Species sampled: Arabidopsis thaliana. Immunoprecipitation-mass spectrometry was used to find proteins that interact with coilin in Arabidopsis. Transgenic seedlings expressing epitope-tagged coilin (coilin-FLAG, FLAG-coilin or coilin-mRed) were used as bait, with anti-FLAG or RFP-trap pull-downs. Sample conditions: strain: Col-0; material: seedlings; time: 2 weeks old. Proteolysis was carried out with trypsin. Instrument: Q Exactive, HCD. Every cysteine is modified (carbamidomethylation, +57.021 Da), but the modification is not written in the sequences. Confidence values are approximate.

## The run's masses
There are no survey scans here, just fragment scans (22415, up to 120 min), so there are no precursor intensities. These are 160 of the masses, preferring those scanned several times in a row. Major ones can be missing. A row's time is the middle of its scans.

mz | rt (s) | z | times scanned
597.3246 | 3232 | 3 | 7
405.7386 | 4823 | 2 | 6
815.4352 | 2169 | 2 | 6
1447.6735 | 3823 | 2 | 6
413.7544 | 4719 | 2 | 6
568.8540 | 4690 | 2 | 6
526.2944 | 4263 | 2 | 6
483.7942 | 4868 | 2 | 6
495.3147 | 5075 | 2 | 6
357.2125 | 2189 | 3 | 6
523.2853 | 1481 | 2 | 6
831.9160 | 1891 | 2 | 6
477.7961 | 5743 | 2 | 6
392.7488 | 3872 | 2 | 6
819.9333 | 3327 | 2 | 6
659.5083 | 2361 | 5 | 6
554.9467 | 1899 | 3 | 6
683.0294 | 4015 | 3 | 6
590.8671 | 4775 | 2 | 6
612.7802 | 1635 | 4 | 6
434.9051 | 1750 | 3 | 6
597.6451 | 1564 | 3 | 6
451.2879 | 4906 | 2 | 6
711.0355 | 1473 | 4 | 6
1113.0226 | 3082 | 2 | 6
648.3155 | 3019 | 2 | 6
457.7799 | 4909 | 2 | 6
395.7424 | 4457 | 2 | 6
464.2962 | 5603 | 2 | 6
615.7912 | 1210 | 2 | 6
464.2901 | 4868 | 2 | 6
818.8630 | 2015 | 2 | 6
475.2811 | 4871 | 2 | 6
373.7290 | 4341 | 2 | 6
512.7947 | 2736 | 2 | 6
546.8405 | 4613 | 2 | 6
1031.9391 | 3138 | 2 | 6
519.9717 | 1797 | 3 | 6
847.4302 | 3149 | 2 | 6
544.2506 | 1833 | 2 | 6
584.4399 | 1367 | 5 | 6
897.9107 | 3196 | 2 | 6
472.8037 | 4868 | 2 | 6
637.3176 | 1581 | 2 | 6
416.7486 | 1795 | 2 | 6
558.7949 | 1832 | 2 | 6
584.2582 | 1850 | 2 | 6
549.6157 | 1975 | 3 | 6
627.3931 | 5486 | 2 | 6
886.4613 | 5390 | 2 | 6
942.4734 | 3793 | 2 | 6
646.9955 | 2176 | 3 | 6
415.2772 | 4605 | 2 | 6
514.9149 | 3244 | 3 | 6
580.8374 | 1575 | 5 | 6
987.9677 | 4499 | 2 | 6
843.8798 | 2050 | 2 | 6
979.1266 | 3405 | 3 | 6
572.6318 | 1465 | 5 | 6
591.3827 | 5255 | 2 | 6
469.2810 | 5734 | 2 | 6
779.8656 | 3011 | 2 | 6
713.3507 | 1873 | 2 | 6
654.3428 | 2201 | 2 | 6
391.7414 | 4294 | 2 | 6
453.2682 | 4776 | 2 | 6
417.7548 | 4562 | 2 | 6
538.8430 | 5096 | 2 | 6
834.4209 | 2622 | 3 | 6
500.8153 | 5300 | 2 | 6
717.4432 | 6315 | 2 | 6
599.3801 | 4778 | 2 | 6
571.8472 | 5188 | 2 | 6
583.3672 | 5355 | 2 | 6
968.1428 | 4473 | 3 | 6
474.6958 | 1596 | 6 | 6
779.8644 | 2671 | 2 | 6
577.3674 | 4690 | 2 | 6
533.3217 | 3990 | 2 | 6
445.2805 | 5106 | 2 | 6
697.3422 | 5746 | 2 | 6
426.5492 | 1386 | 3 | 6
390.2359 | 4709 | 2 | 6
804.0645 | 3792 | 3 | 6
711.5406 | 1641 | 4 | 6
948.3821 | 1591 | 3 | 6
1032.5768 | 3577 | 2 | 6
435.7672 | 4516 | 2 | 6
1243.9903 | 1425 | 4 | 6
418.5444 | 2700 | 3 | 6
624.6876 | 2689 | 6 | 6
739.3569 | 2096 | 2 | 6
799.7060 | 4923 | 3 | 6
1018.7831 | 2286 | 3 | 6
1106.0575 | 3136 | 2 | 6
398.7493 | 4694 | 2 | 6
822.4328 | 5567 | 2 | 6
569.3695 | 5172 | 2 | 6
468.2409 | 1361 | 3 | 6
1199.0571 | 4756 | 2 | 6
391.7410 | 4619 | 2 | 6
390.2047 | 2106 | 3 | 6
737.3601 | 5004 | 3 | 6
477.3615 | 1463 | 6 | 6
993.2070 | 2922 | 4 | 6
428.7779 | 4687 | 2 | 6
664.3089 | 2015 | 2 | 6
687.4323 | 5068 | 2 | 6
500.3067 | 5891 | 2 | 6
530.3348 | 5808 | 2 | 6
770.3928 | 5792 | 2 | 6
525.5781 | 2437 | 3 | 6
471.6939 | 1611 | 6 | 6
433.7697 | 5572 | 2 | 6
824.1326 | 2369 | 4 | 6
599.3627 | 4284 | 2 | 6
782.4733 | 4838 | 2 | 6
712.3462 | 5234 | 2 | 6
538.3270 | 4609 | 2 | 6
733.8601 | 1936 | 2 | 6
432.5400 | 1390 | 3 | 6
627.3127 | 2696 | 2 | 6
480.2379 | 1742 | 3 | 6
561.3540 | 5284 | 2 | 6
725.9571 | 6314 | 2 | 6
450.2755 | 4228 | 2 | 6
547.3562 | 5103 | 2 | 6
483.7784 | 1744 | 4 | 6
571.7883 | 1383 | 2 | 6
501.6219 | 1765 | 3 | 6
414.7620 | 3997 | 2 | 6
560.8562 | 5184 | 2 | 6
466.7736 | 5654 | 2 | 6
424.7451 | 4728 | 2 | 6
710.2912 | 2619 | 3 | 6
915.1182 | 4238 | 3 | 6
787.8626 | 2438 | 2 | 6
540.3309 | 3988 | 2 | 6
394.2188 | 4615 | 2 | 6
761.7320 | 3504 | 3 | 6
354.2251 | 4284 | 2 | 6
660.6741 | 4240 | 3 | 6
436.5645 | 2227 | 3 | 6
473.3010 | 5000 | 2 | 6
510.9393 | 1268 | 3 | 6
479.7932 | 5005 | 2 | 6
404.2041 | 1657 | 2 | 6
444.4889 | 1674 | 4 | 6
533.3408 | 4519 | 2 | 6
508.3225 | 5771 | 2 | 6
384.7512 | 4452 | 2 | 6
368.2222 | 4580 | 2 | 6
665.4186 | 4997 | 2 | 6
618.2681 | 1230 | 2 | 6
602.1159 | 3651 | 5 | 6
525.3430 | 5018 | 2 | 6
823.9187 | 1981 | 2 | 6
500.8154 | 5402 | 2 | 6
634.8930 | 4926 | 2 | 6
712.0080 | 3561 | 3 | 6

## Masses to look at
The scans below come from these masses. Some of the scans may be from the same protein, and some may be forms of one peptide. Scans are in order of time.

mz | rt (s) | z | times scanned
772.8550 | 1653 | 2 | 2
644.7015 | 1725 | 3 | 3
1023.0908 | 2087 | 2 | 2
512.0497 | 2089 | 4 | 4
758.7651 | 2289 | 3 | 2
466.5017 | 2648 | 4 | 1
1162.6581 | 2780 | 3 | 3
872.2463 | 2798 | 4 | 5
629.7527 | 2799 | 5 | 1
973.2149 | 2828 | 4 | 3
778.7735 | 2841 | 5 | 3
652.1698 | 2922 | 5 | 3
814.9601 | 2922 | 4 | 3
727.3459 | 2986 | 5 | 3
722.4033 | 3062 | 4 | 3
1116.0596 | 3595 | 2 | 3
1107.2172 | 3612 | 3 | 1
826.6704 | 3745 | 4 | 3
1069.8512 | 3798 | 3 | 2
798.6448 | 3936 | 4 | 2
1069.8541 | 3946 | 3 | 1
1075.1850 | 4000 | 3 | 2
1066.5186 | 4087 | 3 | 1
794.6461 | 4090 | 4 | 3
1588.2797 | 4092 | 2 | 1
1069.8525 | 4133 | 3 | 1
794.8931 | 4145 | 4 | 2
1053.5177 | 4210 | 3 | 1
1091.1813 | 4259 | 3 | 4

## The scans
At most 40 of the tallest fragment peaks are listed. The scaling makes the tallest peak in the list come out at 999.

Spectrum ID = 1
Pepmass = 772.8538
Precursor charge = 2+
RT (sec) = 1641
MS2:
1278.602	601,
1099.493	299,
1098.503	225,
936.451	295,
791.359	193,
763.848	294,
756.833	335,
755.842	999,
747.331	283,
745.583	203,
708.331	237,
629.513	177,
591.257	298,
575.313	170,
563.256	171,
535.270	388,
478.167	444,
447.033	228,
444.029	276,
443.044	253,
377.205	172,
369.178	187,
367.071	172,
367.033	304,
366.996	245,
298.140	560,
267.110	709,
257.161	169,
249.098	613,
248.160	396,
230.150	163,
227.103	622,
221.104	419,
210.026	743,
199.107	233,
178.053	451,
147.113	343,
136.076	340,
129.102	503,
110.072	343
Fragment matches:
- y1, 147.113
- y2, 248.160
- y3, 377.205
- y5, 535.270
- y8, 936.451
- y11, 1278.602
- y12++, 708.331
- b2, 267.110
- y1-H2O, 129.102
- y2-H2O, 230.150
- b2-H2O, 249.098
- b4-H2O, 478.167
- b5-H2O, 591.257
- precursor-H2O++, 763.848
- H immonium, 110.072
Putative peptide: EHNDLCQLSAETK [99%]

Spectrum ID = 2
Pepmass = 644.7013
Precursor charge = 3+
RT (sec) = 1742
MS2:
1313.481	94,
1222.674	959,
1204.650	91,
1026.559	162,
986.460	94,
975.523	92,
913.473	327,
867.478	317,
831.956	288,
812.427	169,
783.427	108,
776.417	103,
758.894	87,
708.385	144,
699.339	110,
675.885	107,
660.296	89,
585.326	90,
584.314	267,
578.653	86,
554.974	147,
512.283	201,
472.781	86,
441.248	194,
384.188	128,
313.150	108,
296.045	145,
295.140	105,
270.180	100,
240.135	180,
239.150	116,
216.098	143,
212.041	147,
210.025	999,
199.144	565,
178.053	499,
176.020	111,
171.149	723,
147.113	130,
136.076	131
Fragment matches:
- y1, 147.113
- y5, 584.314
- y6, 699.339
- y7, 812.427
- y8, 913.473
- y9, 1026.559
- y11, 1222.674
- y12++, 675.885
- y14++, 783.427
- y15++, 831.956
- y15+++, 554.974
- y16++, 867.478
- y16+++, 578.653
- b2, 199.144
- b3, 270.180
- y11-H2O, 1204.650
- a2, 171.149
- int SQ, 216.098
- int PSQ-H2O, 295.140
- int PSQ, 313.150
- int APSQ, 384.188
- int PSQK, 441.248
Putative peptide: VVAPSQKPVITIDHQATK [99%]

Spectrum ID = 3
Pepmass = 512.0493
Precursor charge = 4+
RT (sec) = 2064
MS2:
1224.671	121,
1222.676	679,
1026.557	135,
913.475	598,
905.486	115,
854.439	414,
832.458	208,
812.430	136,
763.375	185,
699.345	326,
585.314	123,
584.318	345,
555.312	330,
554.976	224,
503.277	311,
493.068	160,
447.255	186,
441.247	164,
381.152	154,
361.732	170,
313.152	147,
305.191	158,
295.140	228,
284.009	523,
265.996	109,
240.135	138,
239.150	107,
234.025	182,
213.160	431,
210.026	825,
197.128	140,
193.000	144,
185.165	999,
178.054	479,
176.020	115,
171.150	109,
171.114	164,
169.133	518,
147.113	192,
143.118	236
Against scan 2, this peptide measures about 113.09 Da heavier. Shared peaks include scan 2's y1, y5, y6, y7, y8, y9, y11 and y15+++.
Fragment matches:
- y1, 147.113
- y4, 447.255
- y5, 584.318
- y6, 699.345
- y7, 812.430
- y8, 913.475
- y9, 1026.557
- y11, 1222.676
- y15+++, 554.976
- b2, 213.160
- a2, 185.165
- int PSQ-H2O, 295.140
- int PSQ, 313.152
- int DHQ, 381.152
- int PSQK, 441.247
- y15+++ iso1, 555.312
Putative peptide: LVVAPSQKPVITIDHQATK [99%]

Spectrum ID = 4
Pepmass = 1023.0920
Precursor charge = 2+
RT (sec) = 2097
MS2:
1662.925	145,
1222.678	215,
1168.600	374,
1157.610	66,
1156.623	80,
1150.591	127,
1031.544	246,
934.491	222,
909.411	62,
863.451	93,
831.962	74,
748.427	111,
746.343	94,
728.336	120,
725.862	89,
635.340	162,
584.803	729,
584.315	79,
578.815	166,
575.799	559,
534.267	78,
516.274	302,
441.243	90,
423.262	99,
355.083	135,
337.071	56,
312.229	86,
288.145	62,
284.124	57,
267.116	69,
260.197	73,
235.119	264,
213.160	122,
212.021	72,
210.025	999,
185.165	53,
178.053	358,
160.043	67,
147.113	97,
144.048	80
The same neutral mass as scan 3, at another charge. Recurring here: that scan's b2, y1, y5 and y11.
Fragment matches:
- y1, 147.113
- y5, 584.315
- y11, 1222.678
- y15, 1662.925
- y15++, 831.962
- b2, 213.160
- b3, 312.229
- a2, 185.165
Putative peptide: LVVAPSQKPVITIDHQATK [90%]

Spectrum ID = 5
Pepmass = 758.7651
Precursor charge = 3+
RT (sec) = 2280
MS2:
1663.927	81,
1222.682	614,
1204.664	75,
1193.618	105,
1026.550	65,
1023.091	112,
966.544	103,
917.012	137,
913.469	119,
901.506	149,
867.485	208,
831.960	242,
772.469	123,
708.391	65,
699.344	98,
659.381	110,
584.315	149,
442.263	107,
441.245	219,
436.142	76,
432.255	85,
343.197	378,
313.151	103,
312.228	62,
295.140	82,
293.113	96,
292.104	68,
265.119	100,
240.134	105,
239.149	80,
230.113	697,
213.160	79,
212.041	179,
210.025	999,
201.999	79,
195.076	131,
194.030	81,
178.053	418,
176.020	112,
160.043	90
Relative to scan 4, this peptide measures about 229.10 Da heavier. Shared peaks include scan 4's y5, y11 and y15++. Shifted by that mass: that scan's b2 to 442.263 (b4 here).
Fragment matches:
- y5, 584.315
- y6, 699.344
- y8, 913.469
- y9, 1026.550
- y11, 1222.682
- y15++, 831.960
- y16++, 867.485
- y17++, 917.012
- y18++, 966.544
- y19++, 1023.091
- b2, 230.113
- b3, 343.197
- b4, 442.263
- y11-H2O, 1204.664
- int LV, 213.160
- int PSQ-H2O, 295.140
- int LVV, 312.228
- int PSQ, 313.151
- int PSQK, 441.245
Putative peptide: TQLVVAPSQKPVITIDHQATK [99%]

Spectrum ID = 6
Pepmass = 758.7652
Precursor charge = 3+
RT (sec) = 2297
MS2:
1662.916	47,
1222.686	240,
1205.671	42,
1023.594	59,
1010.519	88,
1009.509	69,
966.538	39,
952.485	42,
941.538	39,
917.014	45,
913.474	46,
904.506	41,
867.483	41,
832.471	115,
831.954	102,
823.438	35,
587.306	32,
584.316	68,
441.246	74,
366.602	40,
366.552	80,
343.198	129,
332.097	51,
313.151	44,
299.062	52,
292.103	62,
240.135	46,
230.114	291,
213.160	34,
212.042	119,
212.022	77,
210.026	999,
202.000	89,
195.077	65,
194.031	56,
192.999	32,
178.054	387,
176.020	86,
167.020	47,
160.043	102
The same precursor as scan 5 and at about the same time. The peaks in common include that scan's b2, b3, y5, y8, y11, y15++, y16++ and y17++.
Fragment matches:
- y5, 584.316
- y8, 913.474
- y11, 1222.686
- y15, 1662.916
- y15++, 831.954
- y16++, 867.483
- y17++, 917.014
- b2, 230.114
- b3, 343.198
- int PSQ, 313.151
- int PSQK, 441.246
Putative peptide: TQLVVAPSQKPVITIDHQATK [90%]

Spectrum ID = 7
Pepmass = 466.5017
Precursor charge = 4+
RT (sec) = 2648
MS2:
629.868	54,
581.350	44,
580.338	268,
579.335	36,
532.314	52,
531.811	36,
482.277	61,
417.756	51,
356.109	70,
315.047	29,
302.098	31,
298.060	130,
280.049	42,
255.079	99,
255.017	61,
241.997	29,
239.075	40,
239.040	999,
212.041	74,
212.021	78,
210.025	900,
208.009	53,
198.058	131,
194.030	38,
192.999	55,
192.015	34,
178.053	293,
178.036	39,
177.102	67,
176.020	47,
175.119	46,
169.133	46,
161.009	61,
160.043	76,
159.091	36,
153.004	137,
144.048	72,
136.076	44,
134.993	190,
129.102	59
Fragment matches:
- y1, 175.119
- y5, 579.335
- y7++, 417.756
- y9++, 531.811
- y10++, 580.338
- y11++, 629.868
- a2, 177.102
Putative peptide: GFGDEVVPVEVRPGHIR [90%]

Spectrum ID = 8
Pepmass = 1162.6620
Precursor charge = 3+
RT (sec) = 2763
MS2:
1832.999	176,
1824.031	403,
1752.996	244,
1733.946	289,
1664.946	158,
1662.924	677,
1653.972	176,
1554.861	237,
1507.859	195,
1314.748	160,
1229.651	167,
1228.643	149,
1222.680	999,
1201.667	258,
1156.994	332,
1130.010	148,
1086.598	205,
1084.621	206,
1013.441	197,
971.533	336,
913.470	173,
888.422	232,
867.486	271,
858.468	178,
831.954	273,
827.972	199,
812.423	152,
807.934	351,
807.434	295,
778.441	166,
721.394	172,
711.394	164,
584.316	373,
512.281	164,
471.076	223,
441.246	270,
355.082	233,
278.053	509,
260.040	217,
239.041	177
Against scan 6, the neutral mass is about 1211.69 Da heavier. Recurring here: that scan's y5, y8, y11, y15, y15++ and y16++. Shifted by that mass: that scan's b3 to 1554.861 (b13 here).
Fragment matches:
- y5, 584.316
- y7, 812.423
- y8, 913.470
- y11, 1222.680
- y15, 1662.924
- y15++, 831.954
- y16, 1733.946
- y16++, 867.486
- y17, 1832.999
- y22++, 1201.667
- y24++, 1314.748
- y27++, 1507.859
- b7, 858.468
- b8, 971.533
- b9, 1084.621
- b12++, 721.394
- b13, 1554.861
- b14, 1653.972
- b15, 1752.996
- b16, 1824.031
- b6-H2O, 711.394
- precursor-NH3+++, 1156.994
- int PSQK, 441.246
Putative peptide: TKLEKEELLQTQLVVAPSQKPVITIDHQATK [90%]

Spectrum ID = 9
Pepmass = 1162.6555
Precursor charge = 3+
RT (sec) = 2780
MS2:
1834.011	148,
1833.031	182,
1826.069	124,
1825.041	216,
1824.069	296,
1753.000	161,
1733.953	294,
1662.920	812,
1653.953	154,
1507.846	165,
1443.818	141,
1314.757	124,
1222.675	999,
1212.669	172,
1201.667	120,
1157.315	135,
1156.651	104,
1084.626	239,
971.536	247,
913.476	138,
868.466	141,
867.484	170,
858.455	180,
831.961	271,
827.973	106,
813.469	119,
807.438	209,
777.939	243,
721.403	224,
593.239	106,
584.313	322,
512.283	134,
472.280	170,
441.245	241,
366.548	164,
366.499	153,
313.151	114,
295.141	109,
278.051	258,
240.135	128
The same precursor as scan 8 and at about the same time. Shared peaks include scan 8's y15, y15++, y16, y16++, y17, y22++, y24++ and y27++.
Fragment matches:
- y5, 584.313
- y8, 913.476
- y11, 1222.675
- y15, 1662.920
- y15++, 831.961
- y16, 1733.953
- y16++, 867.484
- y17, 1833.031
- y22++, 1201.667
- y24++, 1314.757
- y26++, 1443.818
- y27++, 1507.846
- b4, 472.280
- b7, 858.455
- b8, 971.536
- b9, 1084.626
- b10, 1212.669
- b12++, 721.403
- b13++, 777.939
- b14, 1653.953
- b15, 1753.000
- b16, 1824.069
- precursor-H2O+++, 1156.651
- int PSQ-H2O, 295.141
- int PSQ, 313.151
- int PSQK, 441.245
Putative peptide: TKLEKEELLQTQLVVAPSQKPVITIDHQATK [90%]

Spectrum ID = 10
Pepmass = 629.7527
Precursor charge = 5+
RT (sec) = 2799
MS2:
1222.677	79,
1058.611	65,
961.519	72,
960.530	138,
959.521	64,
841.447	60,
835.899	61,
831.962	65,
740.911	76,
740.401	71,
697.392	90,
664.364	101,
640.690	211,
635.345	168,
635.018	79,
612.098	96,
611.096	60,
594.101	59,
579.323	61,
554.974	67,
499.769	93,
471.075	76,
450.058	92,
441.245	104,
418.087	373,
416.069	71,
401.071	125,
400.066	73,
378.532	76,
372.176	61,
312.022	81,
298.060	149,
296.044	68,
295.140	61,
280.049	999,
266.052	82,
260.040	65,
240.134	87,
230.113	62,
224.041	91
Fragment matches:
- y7, 841.447
- y13++, 740.401
- y15+++, 579.323
- y17++, 960.530
- y17+++, 640.690
- y18+++, 664.364
- y19+++, 697.392
- b3, 372.176
Putative peptide: EELLQTQLVVAPSQKPVITIDHQATKEK at M+1 [75%]; none of these [25%]

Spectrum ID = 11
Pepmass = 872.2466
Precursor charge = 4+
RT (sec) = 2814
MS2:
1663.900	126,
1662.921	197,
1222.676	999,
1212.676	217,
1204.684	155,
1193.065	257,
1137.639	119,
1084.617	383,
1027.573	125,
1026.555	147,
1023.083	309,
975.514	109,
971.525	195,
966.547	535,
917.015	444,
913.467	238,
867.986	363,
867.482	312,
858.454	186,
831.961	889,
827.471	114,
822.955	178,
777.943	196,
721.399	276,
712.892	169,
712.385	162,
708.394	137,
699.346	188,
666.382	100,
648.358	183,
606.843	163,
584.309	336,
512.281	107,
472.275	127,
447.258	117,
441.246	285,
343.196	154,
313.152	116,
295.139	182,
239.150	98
Same neutral mass as scan 8, at another charge. Shared peaks include scan 8's b9, b12++, y5, y8, y11, y15, y15++ and y16++.
Fragment matches:
- y4, 447.258
- y5, 584.309
- y6, 699.346
- y8, 913.467
- y9, 1026.555
- y11, 1222.676
- y15, 1662.921
- y15++, 831.961
- y16++, 867.482
- y17++, 917.015
- y18++, 966.547
- y19++, 1023.083
- y21++, 1137.639
- b4, 472.275
- b7, 858.454
- b8, 971.525
- b9, 1084.617
- b10, 1212.676
- b10++, 606.843
- b12++, 721.399
- b13++, 777.943
- b14++, 827.471
- y11-H2O, 1204.684
- y15-H2O++, 822.955
- b6-NH3, 712.385
- b11-H2O++, 648.358
- b12-NH3++, 712.892
- precursor-NH3++++, 867.986
- int PSQ-H2O, 295.139
- int PSQ, 313.152
- int LQT, 343.196
- int PSQK, 441.246
Putative peptide: TKLEKEELLQTQLVVAPSQKPVITIDHQATK [99%]

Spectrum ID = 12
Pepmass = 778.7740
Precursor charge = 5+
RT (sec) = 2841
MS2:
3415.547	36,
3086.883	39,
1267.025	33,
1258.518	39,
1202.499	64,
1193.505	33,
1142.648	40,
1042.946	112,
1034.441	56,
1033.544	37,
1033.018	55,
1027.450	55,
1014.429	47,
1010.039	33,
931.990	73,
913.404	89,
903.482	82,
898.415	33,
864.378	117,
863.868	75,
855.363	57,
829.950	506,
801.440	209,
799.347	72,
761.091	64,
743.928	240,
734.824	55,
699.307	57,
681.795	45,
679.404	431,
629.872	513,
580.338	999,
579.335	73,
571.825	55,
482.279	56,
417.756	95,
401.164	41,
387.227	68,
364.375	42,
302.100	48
Against scan 7, the neutral mass is about 2026.86 Da heavier. The peaks in common include scan 7's y5, y7++, y10++ and y11++.
Fragment matches:
- y4, 482.279
- y5, 579.335
- y7++, 417.756
- y10++, 580.338
- y10+++, 387.227
- y11++, 629.872
- y12++, 679.404
- y13++, 743.928
- y14++, 801.440
- y15++, 829.950
- y16++, 903.482
- y17++, 931.990
- y19++, 1033.018
- b7, 898.415
- b8, 1027.450
- b11++, 699.307
- b12++, 734.824
- b13++, 799.347
- b14++, 863.868
- b15++, 913.404
- b17++, 1014.429
- b18++, 1042.946
- b21++, 1202.499
- b22++, 1267.025
- y10-NH3, 1142.648
- y10-NH3++, 571.825
- b14-NH3++, 855.363
- b21-H2O++, 1193.505
- b22-NH3++, 1258.518
- int GDE, 302.100
- int GDEV, 401.164
- b14++ iso1, 864.378
Putative peptide: EKHCETLENQQAEEVSDGFGDEVVPVEVRPGHIR [99%]

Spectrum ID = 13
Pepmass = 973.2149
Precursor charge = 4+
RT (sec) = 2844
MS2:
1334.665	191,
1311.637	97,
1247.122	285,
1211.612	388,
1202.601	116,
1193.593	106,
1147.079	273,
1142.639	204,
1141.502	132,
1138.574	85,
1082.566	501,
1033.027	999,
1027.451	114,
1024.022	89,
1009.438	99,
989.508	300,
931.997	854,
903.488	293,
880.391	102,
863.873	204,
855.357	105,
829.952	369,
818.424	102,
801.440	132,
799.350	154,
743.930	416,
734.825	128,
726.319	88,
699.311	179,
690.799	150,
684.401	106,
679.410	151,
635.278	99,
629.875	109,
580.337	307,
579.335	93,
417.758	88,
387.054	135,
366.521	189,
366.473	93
Same neutral mass as scan 12, in a different charge state and at about the same time. Shared peaks include scan 12's y11++, y12++, y13++, y14++, y15++, y16++, y17++ and y19++.
Fragment matches:
- y5, 579.335
- y7++, 417.758
- y10++, 580.337
- y11++, 629.875
- y12++, 679.410
- y13++, 743.930
- y14++, 801.440
- y15++, 829.952
- y16++, 903.488
- y17++, 931.997
- y18++, 989.508
- y19++, 1033.027
- y20++, 1082.566
- y21++, 1147.079
- y22++, 1211.612
- y23++, 1247.122
- b8, 1027.451
- b9, 1141.502
- b10++, 635.278
- b11++, 699.311
- b12++, 734.825
- b13++, 799.350
- b14++, 863.873
- y10-NH3, 1142.639
- y19-H2O++, 1024.022
- y21-NH3++, 1138.574
- y22-H2O++, 1202.601
- b7-H2O, 880.391
- b8-H2O, 1009.438
- b11-NH3++, 690.799
- b12-NH3++, 726.319
- b14-NH3++, 855.357
Putative peptide: EKHCETLENQQAEEVSDGFGDEVVPVEVRPGHIR [99%]

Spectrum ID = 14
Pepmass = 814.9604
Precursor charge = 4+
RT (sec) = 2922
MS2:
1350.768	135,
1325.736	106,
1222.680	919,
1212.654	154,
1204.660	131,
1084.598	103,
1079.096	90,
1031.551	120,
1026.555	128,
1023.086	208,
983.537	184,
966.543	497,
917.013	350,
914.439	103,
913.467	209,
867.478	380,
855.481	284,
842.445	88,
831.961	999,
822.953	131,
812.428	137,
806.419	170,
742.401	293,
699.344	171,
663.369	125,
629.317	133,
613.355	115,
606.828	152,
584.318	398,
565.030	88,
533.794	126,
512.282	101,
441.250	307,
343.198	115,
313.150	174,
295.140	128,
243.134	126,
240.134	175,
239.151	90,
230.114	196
Against scan 9, the neutral mass is about 229.13 Da lighter. Shared peaks include scan 9's y5, y8, y11, y15++ and y16++. Moved by the same mass, divided by the ion's charge: scan 9's b7 to 629.317 (b5 here), b8 to 742.401 (b6 here), b9 to 855.481 (b7 here), b10 to 983.537 (b8 here), b12++ to 606.828 (b10++ here).
Fragment matches:
- y5, 584.318
- y6, 699.344
- y7, 812.428
- y8, 913.467
- y9, 1026.555
- y11, 1222.680
- y12, 1350.768
- y15++, 831.961
- y16++, 867.478
- y17++, 917.013
- y18++, 966.543
- y19++, 1023.086
- b2, 243.134
- b5, 629.317
- b6, 742.401
- b7, 855.481
- b8, 983.537
- b9, 1084.598
- b10, 1212.654
- b10++, 606.828
- b11, 1325.736
- b11++, 663.369
- y11-H2O, 1204.660
- y15-H2O++, 822.953
- b9-H2O++, 533.794
- int QT, 230.114
- int PSQ-H2O, 295.140
- int PSQ, 313.150
- int LQT, 343.198
Putative peptide: LEKEELLQTQLVVAPSQKPVITIDHQATK [99%]

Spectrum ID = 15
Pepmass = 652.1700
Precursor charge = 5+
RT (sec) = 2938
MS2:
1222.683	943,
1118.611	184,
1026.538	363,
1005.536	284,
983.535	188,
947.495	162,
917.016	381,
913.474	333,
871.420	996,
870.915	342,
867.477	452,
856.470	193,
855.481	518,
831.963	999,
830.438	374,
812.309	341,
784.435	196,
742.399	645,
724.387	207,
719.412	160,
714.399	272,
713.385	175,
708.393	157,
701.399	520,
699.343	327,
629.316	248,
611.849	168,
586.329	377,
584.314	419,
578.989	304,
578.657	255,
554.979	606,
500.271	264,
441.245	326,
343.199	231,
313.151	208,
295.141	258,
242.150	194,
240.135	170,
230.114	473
Same neutral mass as scan 14, at another charge and at about the same time. The peaks in common include that scan's b8, y5, y6, y8, y11, y15++, y16++ and y17++.
Fragment matches:
- y5, 584.314
- y6, 699.343
- y8, 913.474
- y11, 1222.683
- y11++, 611.849
- y15++, 831.963
- y15+++, 554.979
- y16++, 867.477
- y16+++, 578.657
- y17++, 917.016
- b4, 500.271
- b5, 629.316
- b6, 742.399
- b7, 855.481
- b8, 983.535
- b6-H2O, 724.387
- a6, 714.399
- int QT, 230.114
- int LQ, 242.150
- int PSQ-H2O, 295.141
- int PSQ, 313.151
- int LQT, 343.199
- int PSQK, 441.245
- y16+++ iso1, 578.989
Putative peptide: LEKEELLQTQLVVAPSQKPVITIDHQATK [90%]

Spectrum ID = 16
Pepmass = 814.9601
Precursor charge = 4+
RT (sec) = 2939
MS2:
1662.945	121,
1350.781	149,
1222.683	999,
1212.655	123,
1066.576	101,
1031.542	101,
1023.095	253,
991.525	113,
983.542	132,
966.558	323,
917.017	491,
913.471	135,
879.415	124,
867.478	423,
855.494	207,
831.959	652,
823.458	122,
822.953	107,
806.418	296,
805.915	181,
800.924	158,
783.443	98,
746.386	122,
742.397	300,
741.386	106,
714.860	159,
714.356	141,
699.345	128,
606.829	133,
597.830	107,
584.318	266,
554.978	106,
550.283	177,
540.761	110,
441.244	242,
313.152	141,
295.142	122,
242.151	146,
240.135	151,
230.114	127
The same precursor as scan 14 and at about the same time. Shared peaks include that scan's y8, y11, y12, y15++, y16++, y17++, y18++ and y19++.
Fragment matches:
- y5, 584.318
- y6, 699.345
- y8, 913.471
- y11, 1222.683
- y12, 1350.781
- y14++, 783.443
- y15, 1662.945
- y15++, 831.959
- y15+++, 554.978
- y16++, 867.478
- y17++, 917.017
- y18++, 966.558
- y19++, 1023.095
- b6, 742.397
- b7, 855.494
- b8, 983.542
- b10, 1212.655
- b10++, 606.829
- y15-H2O++, 822.953
- y15-NH3++, 823.458
- b9-H2O, 1066.576
- b10-H2O++, 597.830
- int QT, 230.114
- int LQ, 242.151
- int PSQ-H2O, 295.142
- int PSQ, 313.152
- int PSQK, 441.244
Putative peptide: LEKEELLQTQLVVAPSQKPVITIDHQATK [99%]

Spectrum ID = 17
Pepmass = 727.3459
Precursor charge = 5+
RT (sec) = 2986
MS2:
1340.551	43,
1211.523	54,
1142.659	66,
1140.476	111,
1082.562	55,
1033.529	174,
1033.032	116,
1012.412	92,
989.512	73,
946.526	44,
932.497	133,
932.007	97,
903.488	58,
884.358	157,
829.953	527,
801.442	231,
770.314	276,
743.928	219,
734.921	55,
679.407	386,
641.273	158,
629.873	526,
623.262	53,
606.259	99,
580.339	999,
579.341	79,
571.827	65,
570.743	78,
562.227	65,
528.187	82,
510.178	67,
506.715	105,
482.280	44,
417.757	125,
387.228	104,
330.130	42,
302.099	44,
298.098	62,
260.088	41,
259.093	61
Compared with scan 13, this peptide measures about 257.14 Da lighter. The peaks in common include scan 13's y13++, y14++, y15++, y16++, y17++, y18++, y19++ and y20++. Moved by the same mass, divided by the ion's charge: scan 13's b8 to 770.314 (b6 here), b9 to 884.358 (b7 here), b10++ to 506.715 (b8++ here), b11++ to 570.743 (b9++ here), b12++ to 606.259 (b10++ here).
Fragment matches:
- y4, 482.280
- y5, 579.341
- y7++, 417.757
- y10++, 580.339
- y10+++, 387.228
- y11++, 629.873
- y12++, 679.407
- y13++, 743.928
- y14++, 801.442
- y15++, 829.953
- y16++, 903.488
- y17++, 932.007
- y18++, 989.512
- y19++, 1033.032
- y20++, 1082.562
- b2, 298.098
- b4, 528.187
- b5, 641.273
- b6, 770.314
- b7, 884.358
- b8, 1012.412
- b8++, 506.715
- b9, 1140.476
- b9++, 570.743
- b10, 1211.523
- b10++, 606.259
- b11, 1340.551
- y8-NH3, 946.526
- y10-NH3++, 571.827
- y13-H2O++, 734.921
- b4-H2O, 510.178
- b5-H2O, 623.262
- b9-NH3++, 562.227
- int EE, 259.093
- int SDG, 260.088
- int GDE, 302.099
- int AEE, 330.130
- y19++ iso1, 1033.529
Putative peptide: HCETLENQQAEEVSDGFGDEVVPVEVRPGHIR [99%]

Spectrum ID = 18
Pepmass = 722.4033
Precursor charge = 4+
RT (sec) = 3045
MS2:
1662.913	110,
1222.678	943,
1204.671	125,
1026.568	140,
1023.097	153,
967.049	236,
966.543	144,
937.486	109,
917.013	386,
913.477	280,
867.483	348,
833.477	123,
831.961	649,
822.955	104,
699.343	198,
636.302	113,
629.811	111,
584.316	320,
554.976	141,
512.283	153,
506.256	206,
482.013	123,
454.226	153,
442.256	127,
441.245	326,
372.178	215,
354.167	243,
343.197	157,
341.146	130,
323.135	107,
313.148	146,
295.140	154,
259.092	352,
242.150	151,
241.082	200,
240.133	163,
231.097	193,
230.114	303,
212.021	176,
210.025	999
Relative to scan 16, this peptide measures about 370.23 Da lighter. Recurring here: scan 16's y11, y15, y15++, y15+++, y16++, y17++, y18++ and y19++. Shifted by that mass: scan 16's b6 to 372.178 (b3 here).
Fragment matches:
- y5, 584.316
- y6, 699.343
- y8, 913.477
- y9, 1026.568
- y11, 1222.678
- y15, 1662.913
- y15++, 831.961
- y15+++, 554.976
- y16++, 867.483
- y17++, 917.013
- y18++, 966.543
- y19++, 1023.097
- b2, 259.092
- b3, 372.178
- y11-H2O, 1204.671
- y15-H2O++, 822.955
- b2-H2O, 241.082
- b3-H2O, 354.167
- b8-H2O, 937.486
- a2, 231.097
- int QT, 230.114
- int LQ, 242.150
- int PSQ-H2O, 295.140
- int PSQ, 313.148
- int LQT, 343.197
- int PSQK, 441.245
- y18++ iso1, 967.049
Putative peptide: EELLQTQLVVAPSQKPVITIDHQATK [90%]

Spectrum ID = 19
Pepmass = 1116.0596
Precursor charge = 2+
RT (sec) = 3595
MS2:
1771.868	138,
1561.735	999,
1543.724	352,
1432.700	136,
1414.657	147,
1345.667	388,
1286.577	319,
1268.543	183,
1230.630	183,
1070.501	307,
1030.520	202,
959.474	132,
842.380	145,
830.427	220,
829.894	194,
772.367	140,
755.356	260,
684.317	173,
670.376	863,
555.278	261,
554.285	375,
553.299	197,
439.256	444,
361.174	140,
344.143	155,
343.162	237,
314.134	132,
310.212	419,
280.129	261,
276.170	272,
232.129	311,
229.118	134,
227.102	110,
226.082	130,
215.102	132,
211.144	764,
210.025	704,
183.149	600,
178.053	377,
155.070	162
Fragment matches:
- y2, 232.129
- y3, 361.174
- y6, 670.376
- b2, 276.170
- b8, 830.427
- b9, 959.474
- b10, 1030.520
- b12, 1230.630
- b13, 1345.667
- b14, 1432.700
- b15, 1561.735
- b16++, 829.894
- b17, 1771.868
- y2-NH3, 215.102
- y3-H2O, 343.162
- y3-NH3, 344.143
- b14-H2O, 1414.657
- b15-H2O, 1543.724
- b15-H2O++, 772.367
- int PL-CO, 183.149
- int PL, 211.144
- int EP, 227.102
- int LD, 229.118
- int PLV, 310.212
- int SEP, 314.134
- int EPLV, 439.256
- int PLVEN, 553.299
- int PLAGTD, 555.278
Putative peptide: FKPLAGTDEASLDSEPLVENV [99%]

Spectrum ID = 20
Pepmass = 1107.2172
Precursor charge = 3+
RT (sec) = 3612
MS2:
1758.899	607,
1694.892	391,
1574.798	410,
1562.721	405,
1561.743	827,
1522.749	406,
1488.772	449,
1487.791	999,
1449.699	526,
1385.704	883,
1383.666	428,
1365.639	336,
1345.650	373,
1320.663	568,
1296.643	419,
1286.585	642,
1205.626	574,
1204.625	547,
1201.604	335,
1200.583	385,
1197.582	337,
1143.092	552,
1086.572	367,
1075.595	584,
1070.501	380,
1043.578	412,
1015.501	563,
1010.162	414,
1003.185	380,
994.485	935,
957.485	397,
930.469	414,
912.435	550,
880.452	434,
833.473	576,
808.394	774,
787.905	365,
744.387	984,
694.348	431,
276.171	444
Relative to scan 19, this peptide measures about 1088.53 Da heavier. Shared peaks include that scan's b2, b13 and b15. Moved by the same mass: that scan's y2 to 1320.663 (y11 here), y3 to 1449.699 (y12 here), y6 to 1758.899 (y15 here).
Fragment matches:
- y6, 694.348
- y7, 808.394
- y8, 994.485
- y11, 1320.663
- y12, 1449.699
- y15, 1758.899
- y28++, 1522.749
- y28+++, 1015.501
- b2, 276.171
- b13, 1345.650
- b15, 1561.743
- y8-CH4SO, 930.469
- y12-CH4SO, 1385.704
Putative peptide: FKPLAGTDEASLDSEPLVENVLWNGNM(+15.99)TKK [90%]

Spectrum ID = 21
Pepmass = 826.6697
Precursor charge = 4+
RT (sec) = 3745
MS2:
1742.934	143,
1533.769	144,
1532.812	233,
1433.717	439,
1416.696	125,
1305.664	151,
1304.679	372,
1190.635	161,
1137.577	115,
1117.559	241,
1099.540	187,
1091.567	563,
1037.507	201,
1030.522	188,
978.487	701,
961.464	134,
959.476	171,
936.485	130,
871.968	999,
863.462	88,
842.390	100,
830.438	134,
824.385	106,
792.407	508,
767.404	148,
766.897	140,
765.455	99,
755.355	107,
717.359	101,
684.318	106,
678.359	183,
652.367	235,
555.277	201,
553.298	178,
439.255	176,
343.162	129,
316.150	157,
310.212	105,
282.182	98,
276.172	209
Compared with scan 20, this peptide measures about 15.98 Da lighter. Shared peaks include that scan's b2. Moved by the same mass: that scan's y6 to 678.359, y7 to 792.407, y8 to 978.487, y11 to 1304.679, y12 to 1433.717.
Fragment matches:
- y6, 678.359
- y7, 792.407
- y8, 978.487
- y9, 1091.567
- y10, 1190.635
- y11, 1304.679
- y12, 1433.717
- y12++, 717.359
- y13, 1532.812
- y13++, 766.897
- y15, 1742.934
- y15++, 871.968
- y16++, 936.485
- y18++, 1037.507
- y20++, 1137.577
- b2, 276.172
- b8, 830.438
- b9, 959.476
- b10, 1030.522
- b11, 1117.559
- y8-NH3, 961.464
- y12-NH3, 1416.696
- y15-NH3++, 863.462
- b11-H2O, 1099.540
- int PLA, 282.182
- int PLV, 310.212
- int SLD, 316.150
- int VEN, 343.162
- int EPLV, 439.255
- int PLVEN, 553.298
- int PLAGTD, 555.277
- int PLVENV, 652.367
- y13++ iso1, 767.404
Putative peptide: FKPLAGTDEASLDSEPLVENVLWNGNMTKK [99%]

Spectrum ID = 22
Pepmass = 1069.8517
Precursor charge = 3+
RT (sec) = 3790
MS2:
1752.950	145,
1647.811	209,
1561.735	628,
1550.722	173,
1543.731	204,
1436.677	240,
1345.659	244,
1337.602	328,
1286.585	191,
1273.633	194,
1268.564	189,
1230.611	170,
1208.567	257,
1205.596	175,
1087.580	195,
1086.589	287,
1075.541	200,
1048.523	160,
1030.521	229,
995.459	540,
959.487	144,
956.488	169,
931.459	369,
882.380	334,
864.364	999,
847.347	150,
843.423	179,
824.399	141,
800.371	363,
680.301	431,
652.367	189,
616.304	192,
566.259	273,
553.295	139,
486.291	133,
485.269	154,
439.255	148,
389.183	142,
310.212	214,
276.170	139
Fragment matches:
- y5, 566.259
- y6, 680.301
- y7, 882.380
- y8, 995.459
- y10, 1208.567
- y11, 1337.602
- y12, 1436.677
- b2, 276.170
- b9, 959.487
- b10, 1030.521
- b13, 1345.659
- b15, 1561.735
- y6-CH4SO, 616.304
- y7-H2O, 864.364
- y8-CH4SO, 931.459
- b15-H2O, 1543.731
- b20-H2O++, 1048.523
- int PLV, 310.212
- int EPLV, 439.255
- int PLVEN, 553.295
- int PLVENV, 652.367
Putative peptide: FKPLAGTDEASLDSEPLVENVLW(+15.99)NGNM(+15.99)TK [40%]; none of these [60%]

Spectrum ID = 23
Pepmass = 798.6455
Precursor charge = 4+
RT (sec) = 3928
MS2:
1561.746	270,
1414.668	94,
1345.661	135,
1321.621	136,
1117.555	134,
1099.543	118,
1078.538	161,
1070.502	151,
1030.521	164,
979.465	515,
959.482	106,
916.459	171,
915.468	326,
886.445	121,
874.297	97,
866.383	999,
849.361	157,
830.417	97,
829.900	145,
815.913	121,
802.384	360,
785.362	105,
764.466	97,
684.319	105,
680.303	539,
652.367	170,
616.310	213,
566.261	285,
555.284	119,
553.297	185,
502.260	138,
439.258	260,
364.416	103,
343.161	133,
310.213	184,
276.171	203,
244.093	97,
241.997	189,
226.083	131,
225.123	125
Against scan 20, this peptide measures about 128.08 Da lighter. The peaks in common include scan 20's b2, b13 and b15. Shifted by that mass: that scan's y6 to 566.261 (y5 here), y7 to 680.303 (y6 here), y12 to 1321.621 (y11 here).
Fragment matches:
- y5, 566.261
- y6, 680.303
- y7, 866.383
- y8, 979.465
- y9, 1078.538
- y11, 1321.621
- y14++, 815.913
- b2, 276.171
- b9, 959.482
- b10, 1030.521
- b11, 1117.555
- b13, 1345.661
- b15, 1561.746
- b16++, 829.900
- b17++, 886.445
- y5-CH4SO, 502.260
- y7-CH4SO, 802.384
- y7-NH3, 849.361
- y8-CH4SO, 915.468
- b11-H2O, 1099.543
- int EN-H2O, 226.083
- int EN, 244.093
- int PLV, 310.213
- int VEN, 343.161
- int EPLV, 439.258
- int PLVEN, 553.297
- int PLVENV, 652.367
Putative peptide: FKPLAGTDEASLDSEPLVENVLWNGNM(+15.99)TK [99%]

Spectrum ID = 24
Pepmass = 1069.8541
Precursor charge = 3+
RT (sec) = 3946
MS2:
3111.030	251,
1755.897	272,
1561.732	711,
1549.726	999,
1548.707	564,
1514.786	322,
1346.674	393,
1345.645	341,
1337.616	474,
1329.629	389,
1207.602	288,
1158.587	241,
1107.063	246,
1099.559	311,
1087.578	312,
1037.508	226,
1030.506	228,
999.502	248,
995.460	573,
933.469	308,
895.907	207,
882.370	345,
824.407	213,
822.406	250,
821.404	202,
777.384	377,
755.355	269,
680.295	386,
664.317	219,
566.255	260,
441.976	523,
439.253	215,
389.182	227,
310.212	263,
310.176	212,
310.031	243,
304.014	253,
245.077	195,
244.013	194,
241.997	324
Fragment matches:
- y5, 566.255
- y6, 680.295
- y7, 882.370
- y8, 995.460
- y11, 1337.616
- y13, 1549.726
- b10, 1030.506
- b13, 1345.645
- b15, 1561.732
- b21++, 1107.063
- y18-NH3++, 1037.508
- b11-H2O, 1099.559
- b13-H2O++, 664.317
- int PLV, 310.212
- int EPLV, 439.253
Putative peptide: FKPLAGTDEASLDSEPLVENVLW(+15.99)NGNM(+15.99)TK [40%]; none of these [60%]

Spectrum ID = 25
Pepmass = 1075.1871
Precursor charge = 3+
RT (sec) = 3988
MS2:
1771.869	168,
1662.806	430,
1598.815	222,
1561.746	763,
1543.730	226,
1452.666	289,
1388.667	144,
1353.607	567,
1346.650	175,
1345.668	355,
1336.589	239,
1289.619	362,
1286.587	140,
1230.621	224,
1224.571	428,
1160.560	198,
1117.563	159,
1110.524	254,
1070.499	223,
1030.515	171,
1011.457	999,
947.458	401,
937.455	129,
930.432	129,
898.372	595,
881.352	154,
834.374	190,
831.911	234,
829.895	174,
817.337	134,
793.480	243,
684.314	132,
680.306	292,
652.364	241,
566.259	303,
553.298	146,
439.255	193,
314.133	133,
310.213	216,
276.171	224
Relative to scan 23, this peptide measures about 31.99 Da heavier. The peaks in common include that scan's b2, b10, b11, b13, b15, b16++, y5 and y6. Shifted by that mass, divided by the ion's charge: that scan's y7 to 898.372, y8 to 1011.457, y9 to 1110.524, y11 to 1353.607, y14++ to 831.911.
Fragment matches:
- y5, 566.259
- y6, 680.306
- y7, 898.372
- y8, 1011.457
- y9, 1110.524
- y10, 1224.571
- y11, 1353.607
- y12, 1452.666
- y14, 1662.806
- y14++, 831.911
- b2, 276.171
- b10, 1030.515
- b11, 1117.563
- b12, 1230.621
- b13, 1345.668
- b15, 1561.746
- b16++, 829.895
- b17, 1771.869
- y7-CH4SO, 834.374
- y7-NH3, 881.352
- y8-CH4SO, 947.458
- y11-CH4SO, 1289.619
- y11-NH3, 1336.589
- y14-CH4SO, 1598.815
- b15-H2O, 1543.730
- int PLV, 310.213
- int SEP, 314.133
- int EPLV, 439.255
- int PLVEN, 553.298
- int PLVENV, 652.364
Putative peptide: FKPLAGTDEASLDSEPLVENVLW(+31.99)NGNM(+15.99)TK [90%]

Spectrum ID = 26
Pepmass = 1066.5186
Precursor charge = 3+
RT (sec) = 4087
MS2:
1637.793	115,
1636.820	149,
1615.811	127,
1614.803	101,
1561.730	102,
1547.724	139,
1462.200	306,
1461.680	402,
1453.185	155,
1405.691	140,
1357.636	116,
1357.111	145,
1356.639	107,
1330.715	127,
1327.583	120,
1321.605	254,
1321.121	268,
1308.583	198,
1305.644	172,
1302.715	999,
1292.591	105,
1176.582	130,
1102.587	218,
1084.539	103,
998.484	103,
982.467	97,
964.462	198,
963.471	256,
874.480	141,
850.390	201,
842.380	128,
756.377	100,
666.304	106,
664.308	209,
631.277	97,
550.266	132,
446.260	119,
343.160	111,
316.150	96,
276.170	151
Fragment matches:
- y5, 550.266
- y6, 664.308
- y7, 850.390
- y8, 963.471
- y10, 1176.582
- y11, 1327.583
- y14, 1636.820
- y19++, 1084.539
- y23++, 1292.591
- y24++, 1321.121
- y25++, 1356.639
- y27++, 1461.680
- b2, 276.170
- b15, 1561.730
- y27-NH3++, 1453.185
- int SLD, 316.150
Putative peptide: FKPLAGTDEASLDSEPLVENVLWNGNMTK and a sodium ion in place of a proton (+21.982 Da), position not fixed by the fragments [40%]; none of these [60%]

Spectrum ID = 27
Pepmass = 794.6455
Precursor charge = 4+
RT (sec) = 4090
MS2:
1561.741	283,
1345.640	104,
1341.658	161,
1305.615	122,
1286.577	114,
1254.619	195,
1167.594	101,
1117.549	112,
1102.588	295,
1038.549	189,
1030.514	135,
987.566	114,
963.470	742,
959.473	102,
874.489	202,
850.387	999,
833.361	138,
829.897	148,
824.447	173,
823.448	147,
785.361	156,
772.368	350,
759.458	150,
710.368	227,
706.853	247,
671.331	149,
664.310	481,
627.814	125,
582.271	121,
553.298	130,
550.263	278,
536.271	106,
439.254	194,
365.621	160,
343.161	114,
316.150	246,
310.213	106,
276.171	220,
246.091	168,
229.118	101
Against scan 23, the neutral mass is about 16.00 Da lighter. Recurring here: scan 23's b2, b9, b10, b11, b13, b15 and b16++. Shifted by that mass: scan 23's y5 to 550.263, y6 to 664.310, y7 to 850.387, y8 to 963.470, y11 to 1305.615.
Fragment matches:
- y5, 550.263
- y6, 664.310
- y7, 850.387
- y8, 963.470
- y11, 1305.615
- b2, 276.171
- b9, 959.473
- b10, 1030.514
- b11, 1117.549
- b13, 1345.640
- b15, 1561.741
- b16++, 829.897
- y7-NH3, 833.361
- b15-H2O++, 772.368
- int LD, 229.118
- int NM, 246.091
- int PLV, 310.213
- int SLD, 316.150
- int VEN, 343.161
- int EPLV, 439.254
- int PLVEN, 553.298
Putative peptide: FKPLAGTDEASLDSEPLVENVLWNGNMTK [90%]

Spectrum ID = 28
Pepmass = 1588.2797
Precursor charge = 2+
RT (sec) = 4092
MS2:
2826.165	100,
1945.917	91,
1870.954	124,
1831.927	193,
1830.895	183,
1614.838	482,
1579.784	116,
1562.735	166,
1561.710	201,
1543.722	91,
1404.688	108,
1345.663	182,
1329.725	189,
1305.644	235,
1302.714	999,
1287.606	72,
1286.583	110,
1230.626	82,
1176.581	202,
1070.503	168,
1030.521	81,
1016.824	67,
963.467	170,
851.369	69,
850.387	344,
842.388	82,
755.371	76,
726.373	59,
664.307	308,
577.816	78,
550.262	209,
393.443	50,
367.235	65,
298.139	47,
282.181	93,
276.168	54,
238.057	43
Same neutral mass as scan 27, in a different charge state and at about the same time. The peaks in common include scan 27's b2, b10, b13, b15, y5, y6, y7 and y8.
Fragment matches:
- y5, 550.262
- y6, 664.307
- y7, 850.387
- y8, 963.467
- y10, 1176.581
- y11, 1305.644
- y12, 1404.688
- y14, 1614.838
- y16, 1830.895
- y17, 1945.917
- b2, 276.168
- b10, 1030.521
- b12, 1230.626
- b13, 1345.663
- b15, 1561.710
- b18, 1870.954
- y11-H2O, 1287.606
- b15-H2O, 1543.722
- precursor-NH3++, 1579.784
- int PLA, 282.181
Putative peptide: FKPLAGTDEASLDSEPLVENVLWNGNMTK [90%]

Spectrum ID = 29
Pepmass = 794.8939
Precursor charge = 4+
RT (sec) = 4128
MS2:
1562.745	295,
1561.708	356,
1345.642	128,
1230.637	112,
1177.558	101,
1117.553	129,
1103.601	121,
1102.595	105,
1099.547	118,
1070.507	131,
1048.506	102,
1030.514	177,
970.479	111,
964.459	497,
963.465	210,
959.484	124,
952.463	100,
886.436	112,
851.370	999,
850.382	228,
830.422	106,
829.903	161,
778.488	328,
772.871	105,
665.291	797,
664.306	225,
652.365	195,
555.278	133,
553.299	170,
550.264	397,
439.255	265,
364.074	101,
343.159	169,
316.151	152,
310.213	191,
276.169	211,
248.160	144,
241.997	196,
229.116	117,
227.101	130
Compared with scan 27, the neutral mass is about 0.99 Da heavier. The peaks in common include scan 27's b2, b9, b10, b11, b13, b15, b16++ and y5. Moved by the same mass: scan 27's y6 to 665.291, y7 to 851.370, y8 to 964.459.
Fragment matches:
- y2, 248.160
- y5, 550.264
- y6, 665.291
- y7, 851.370
- y8, 964.459
- y10, 1177.558
- b2, 276.169
- b9, 959.484
- b10, 1030.514
- b11, 1117.553
- b12, 1230.637
- b13, 1345.642
- b15, 1561.708
- b16++, 829.903
- b17++, 886.436
- b11-H2O, 1099.547
- b15-NH3++, 772.871
- b20-H2O++, 1048.506
- int EP, 227.101
- int LD, 229.116
- int PLV, 310.213
- int SLD, 316.151
- int VEN, 343.159
- int EPLV, 439.255
- int PLVEN, 553.299
- int PLAGTD, 555.278
- int PLVENV, 652.365
Putative peptide: FKPLAGTDEASLDSEPLVENVLWN(+0.98)GNMTK [98%]

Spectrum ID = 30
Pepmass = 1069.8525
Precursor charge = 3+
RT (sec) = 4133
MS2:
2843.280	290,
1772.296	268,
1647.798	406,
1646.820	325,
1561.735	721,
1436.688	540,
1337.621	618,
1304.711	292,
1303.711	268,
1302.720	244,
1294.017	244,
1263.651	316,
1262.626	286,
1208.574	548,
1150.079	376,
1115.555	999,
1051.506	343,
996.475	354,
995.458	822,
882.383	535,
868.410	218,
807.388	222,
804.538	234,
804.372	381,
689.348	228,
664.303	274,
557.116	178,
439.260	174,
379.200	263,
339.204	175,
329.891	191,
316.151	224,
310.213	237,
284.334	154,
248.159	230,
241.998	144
Fragment matches:
- y2, 248.159
- y3, 379.200
- y6, 664.303
- y7, 882.383
- y8, 995.458
- y10, 1208.574
- y11, 1337.621
- y12, 1436.688
- y14, 1646.820
- b15, 1561.735
- int PLV, 310.213
- int SLD, 316.151
- int PLAG, 339.204
Putative peptide: FKPLAGTDEASLDSEPLVENVLW(+31.99)NGNMTK [40%]; none of these [60%]

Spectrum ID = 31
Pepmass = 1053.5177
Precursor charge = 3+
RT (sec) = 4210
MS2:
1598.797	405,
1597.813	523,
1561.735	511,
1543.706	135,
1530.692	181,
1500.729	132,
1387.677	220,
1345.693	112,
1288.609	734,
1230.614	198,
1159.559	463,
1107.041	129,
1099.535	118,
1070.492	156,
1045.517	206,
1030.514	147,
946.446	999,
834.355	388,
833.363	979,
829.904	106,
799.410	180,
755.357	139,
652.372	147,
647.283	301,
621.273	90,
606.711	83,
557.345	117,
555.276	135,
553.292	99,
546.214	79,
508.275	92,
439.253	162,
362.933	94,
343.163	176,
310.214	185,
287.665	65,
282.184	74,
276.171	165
Fragment matches:
- y6, 647.283
- y7, 833.363
- y8, 946.446
- y9, 1045.517
- y10, 1159.559
- y11, 1288.609
- y12, 1387.677
- y13, 1500.729
- y14, 1597.813
- y14++, 799.410
- b2, 276.171
- b5, 557.345
- b10, 1030.514
- b12, 1230.614
- b15, 1561.735
- b16++, 829.904
- b21++, 1107.041
- b11-H2O, 1099.535
- b15-H2O, 1543.706
- int PLA, 282.184
- int PLV, 310.214
- int VEN, 343.163
- int EPLV, 439.253
- int PLAGTD, 555.276
- int PLVENV, 652.372
Putative peptide: FKPLAGTDEASLDSEPLVENVLWN(-17.03)GNMTK [20%]; FKPLAGTDEASLDSEPLVENVLWNGN(-17.03)MTK [20%]; none of these [60%]
Positional isomers that this scan does not fully resolve.

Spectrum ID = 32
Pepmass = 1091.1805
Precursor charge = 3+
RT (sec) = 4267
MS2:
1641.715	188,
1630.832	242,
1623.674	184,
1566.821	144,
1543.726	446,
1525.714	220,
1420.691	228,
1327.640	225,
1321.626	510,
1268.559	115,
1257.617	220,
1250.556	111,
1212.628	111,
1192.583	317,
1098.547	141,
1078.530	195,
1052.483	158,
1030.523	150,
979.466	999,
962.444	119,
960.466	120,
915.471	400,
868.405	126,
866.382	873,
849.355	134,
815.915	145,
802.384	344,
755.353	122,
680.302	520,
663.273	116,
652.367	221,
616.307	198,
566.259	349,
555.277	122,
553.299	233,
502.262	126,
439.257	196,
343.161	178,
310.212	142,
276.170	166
Compared with scan 23, this peptide measures about 79.97 Da heavier. Recurring here: scan 23's b10, y5, y6, y7, y8, y9, y11 and y14++. Shifted by that mass: that scan's b15 to 1641.715.
Fragment matches:
- y5, 566.259
- y6, 680.302
- y7, 866.382
- y8, 979.466
- y9, 1078.530
- y10, 1192.583
- y11, 1321.626
- y12, 1420.691
- y14, 1630.832
- y14++, 815.915
- b2, 276.170
- b10, 1030.523
- b15, 1641.715
- y5-CH4SO, 502.262
- y6-CH4SO, 616.307
- y6-NH3, 663.273
- y7-CH4SO, 802.384
- y7-NH3, 849.355
- y8-CH4SO, 915.471
- y8-NH3, 962.444
- y11-CH4SO, 1257.617
- y14-CH4SO, 1566.821
- b12-H3PO4, 1212.628
- b13-H3PO4, 1327.640
- b15-H3PO4, 1543.726
- b15-H2O, 1623.674
- int PLV, 310.212
- int VEN, 343.161
- int EPLV, 439.257
- int PLVEN, 553.299
- int PLAGTD, 555.277
- int PLVENV, 652.367
Putative peptide: FKPLAGTDEAS(+79.97)LDSEPLVENVLWNGNM(+15.99)TK [70%]; FKPLAGT(+79.97)DEASLDSEPLVENVLWNGNM(+15.99)TK [5%]; FKPLAGTDEASLDS(+79.97)EPLVENVLWNGNM(+15.99)TK [5%]; none of these [20%]
Positional isomers that this scan does not fully resolve.

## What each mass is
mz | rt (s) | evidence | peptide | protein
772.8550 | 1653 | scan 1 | EHNDLCQLSAETK | COIL
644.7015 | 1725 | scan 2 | VVAPSQKPVITIDHQATK | COIL
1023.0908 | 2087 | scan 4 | LVVAPSQKPVITIDHQATK | COIL
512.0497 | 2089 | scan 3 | LVVAPSQKPVITIDHQATK | COIL
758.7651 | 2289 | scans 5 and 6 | TQLVVAPSQKPVITIDHQATK | COIL
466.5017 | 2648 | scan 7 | GFGDEVVPVEVRPGHIR | COIL
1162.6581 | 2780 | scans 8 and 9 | TKLEKEELLQTQLVVAPSQKPVITIDHQATK | COIL
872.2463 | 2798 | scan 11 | TKLEKEELLQTQLVVAPSQKPVITIDHQATK | COIL
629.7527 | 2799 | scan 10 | EELLQTQLVVAPSQKPVITIDHQATKEK at M+1 (uncertain) | COIL, if the peptide is right
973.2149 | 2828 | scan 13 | EKHCETLENQQAEEVSDGFGDEVVPVEVRPGHIR | COIL
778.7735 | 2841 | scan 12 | EKHCETLENQQAEEVSDGFGDEVVPVEVRPGHIR | COIL
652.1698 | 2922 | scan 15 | LEKEELLQTQLVVAPSQKPVITIDHQATK | COIL
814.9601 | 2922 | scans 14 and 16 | LEKEELLQTQLVVAPSQKPVITIDHQATK | COIL
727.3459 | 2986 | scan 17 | HCETLENQQAEEVSDGFGDEVVPVEVRPGHIR | COIL
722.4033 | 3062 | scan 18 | EELLQTQLVVAPSQKPVITIDHQATK | COIL
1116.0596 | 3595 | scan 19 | FKPLAGTDEASLDSEPLVENV | COIL
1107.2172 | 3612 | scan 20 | FKPLAGTDEASLDSEPLVENVLWNGNM(+15.99)TKK | COIL
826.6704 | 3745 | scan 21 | FKPLAGTDEASLDSEPLVENVLWNGNMTKK | COIL
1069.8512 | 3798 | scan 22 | FKPLAGTDEASLDSEPLVENVLW(+15.99)NGNM(+15.99)TK (only a guess) | COIL, if the peptide is right
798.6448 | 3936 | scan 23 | FKPLAGTDEASLDSEPLVENVLWNGNM(+15.99)TK | COIL
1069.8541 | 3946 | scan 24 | FKPLAGTDEASLDSEPLVENVLW(+15.99)NGNM(+15.99)TK (only a guess) | COIL, if the peptide is right
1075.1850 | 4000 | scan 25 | FKPLAGTDEASLDSEPLVENVLW(+31.99)NGNM(+15.99)TK | COIL
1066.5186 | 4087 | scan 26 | FKPLAGTDEASLDSEPLVENVLWNGNMTK and a sodium ion in place of a proton (+21.982 Da), position not fixed by the fragments (only a guess) | COIL, if the peptide is right
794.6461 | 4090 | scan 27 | FKPLAGTDEASLDSEPLVENVLWNGNMTK | COIL
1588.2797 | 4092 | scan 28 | FKPLAGTDEASLDSEPLVENVLWNGNMTK | COIL
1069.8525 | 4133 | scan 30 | FKPLAGTDEASLDSEPLVENVLW(+31.99)NGNMTK (only a guess) | COIL, if the peptide is right
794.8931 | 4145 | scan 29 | FKPLAGTDEASLDSEPLVENVLWN(+0.98)GNMTK | COIL
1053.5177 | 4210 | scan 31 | FKPLAGTDEASLDSEPLVENVLWN(-17.03)GNMTK (only a guess) | COIL, if the peptide is right
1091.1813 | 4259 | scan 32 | FKPLAGTDEAS(+79.97)LDSEPLVENVLWNGNM(+15.99)TK (site uncertain) | COIL

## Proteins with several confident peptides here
- Scans 1, 2, 3, 4, 5, 6, 7, 8, 9, 11, 12, 13, 14, 15, 16, 17, 18, 19, 20, 21, 23, 25, 27, 28, 29 and 32: 13 peptides of Coilin (COIL, Q8RWK8). These scans cover residues 242-254 and 275-369 of its 608 residues. Scans 10, 22, 24, 26, 30 and 31 may belong here too.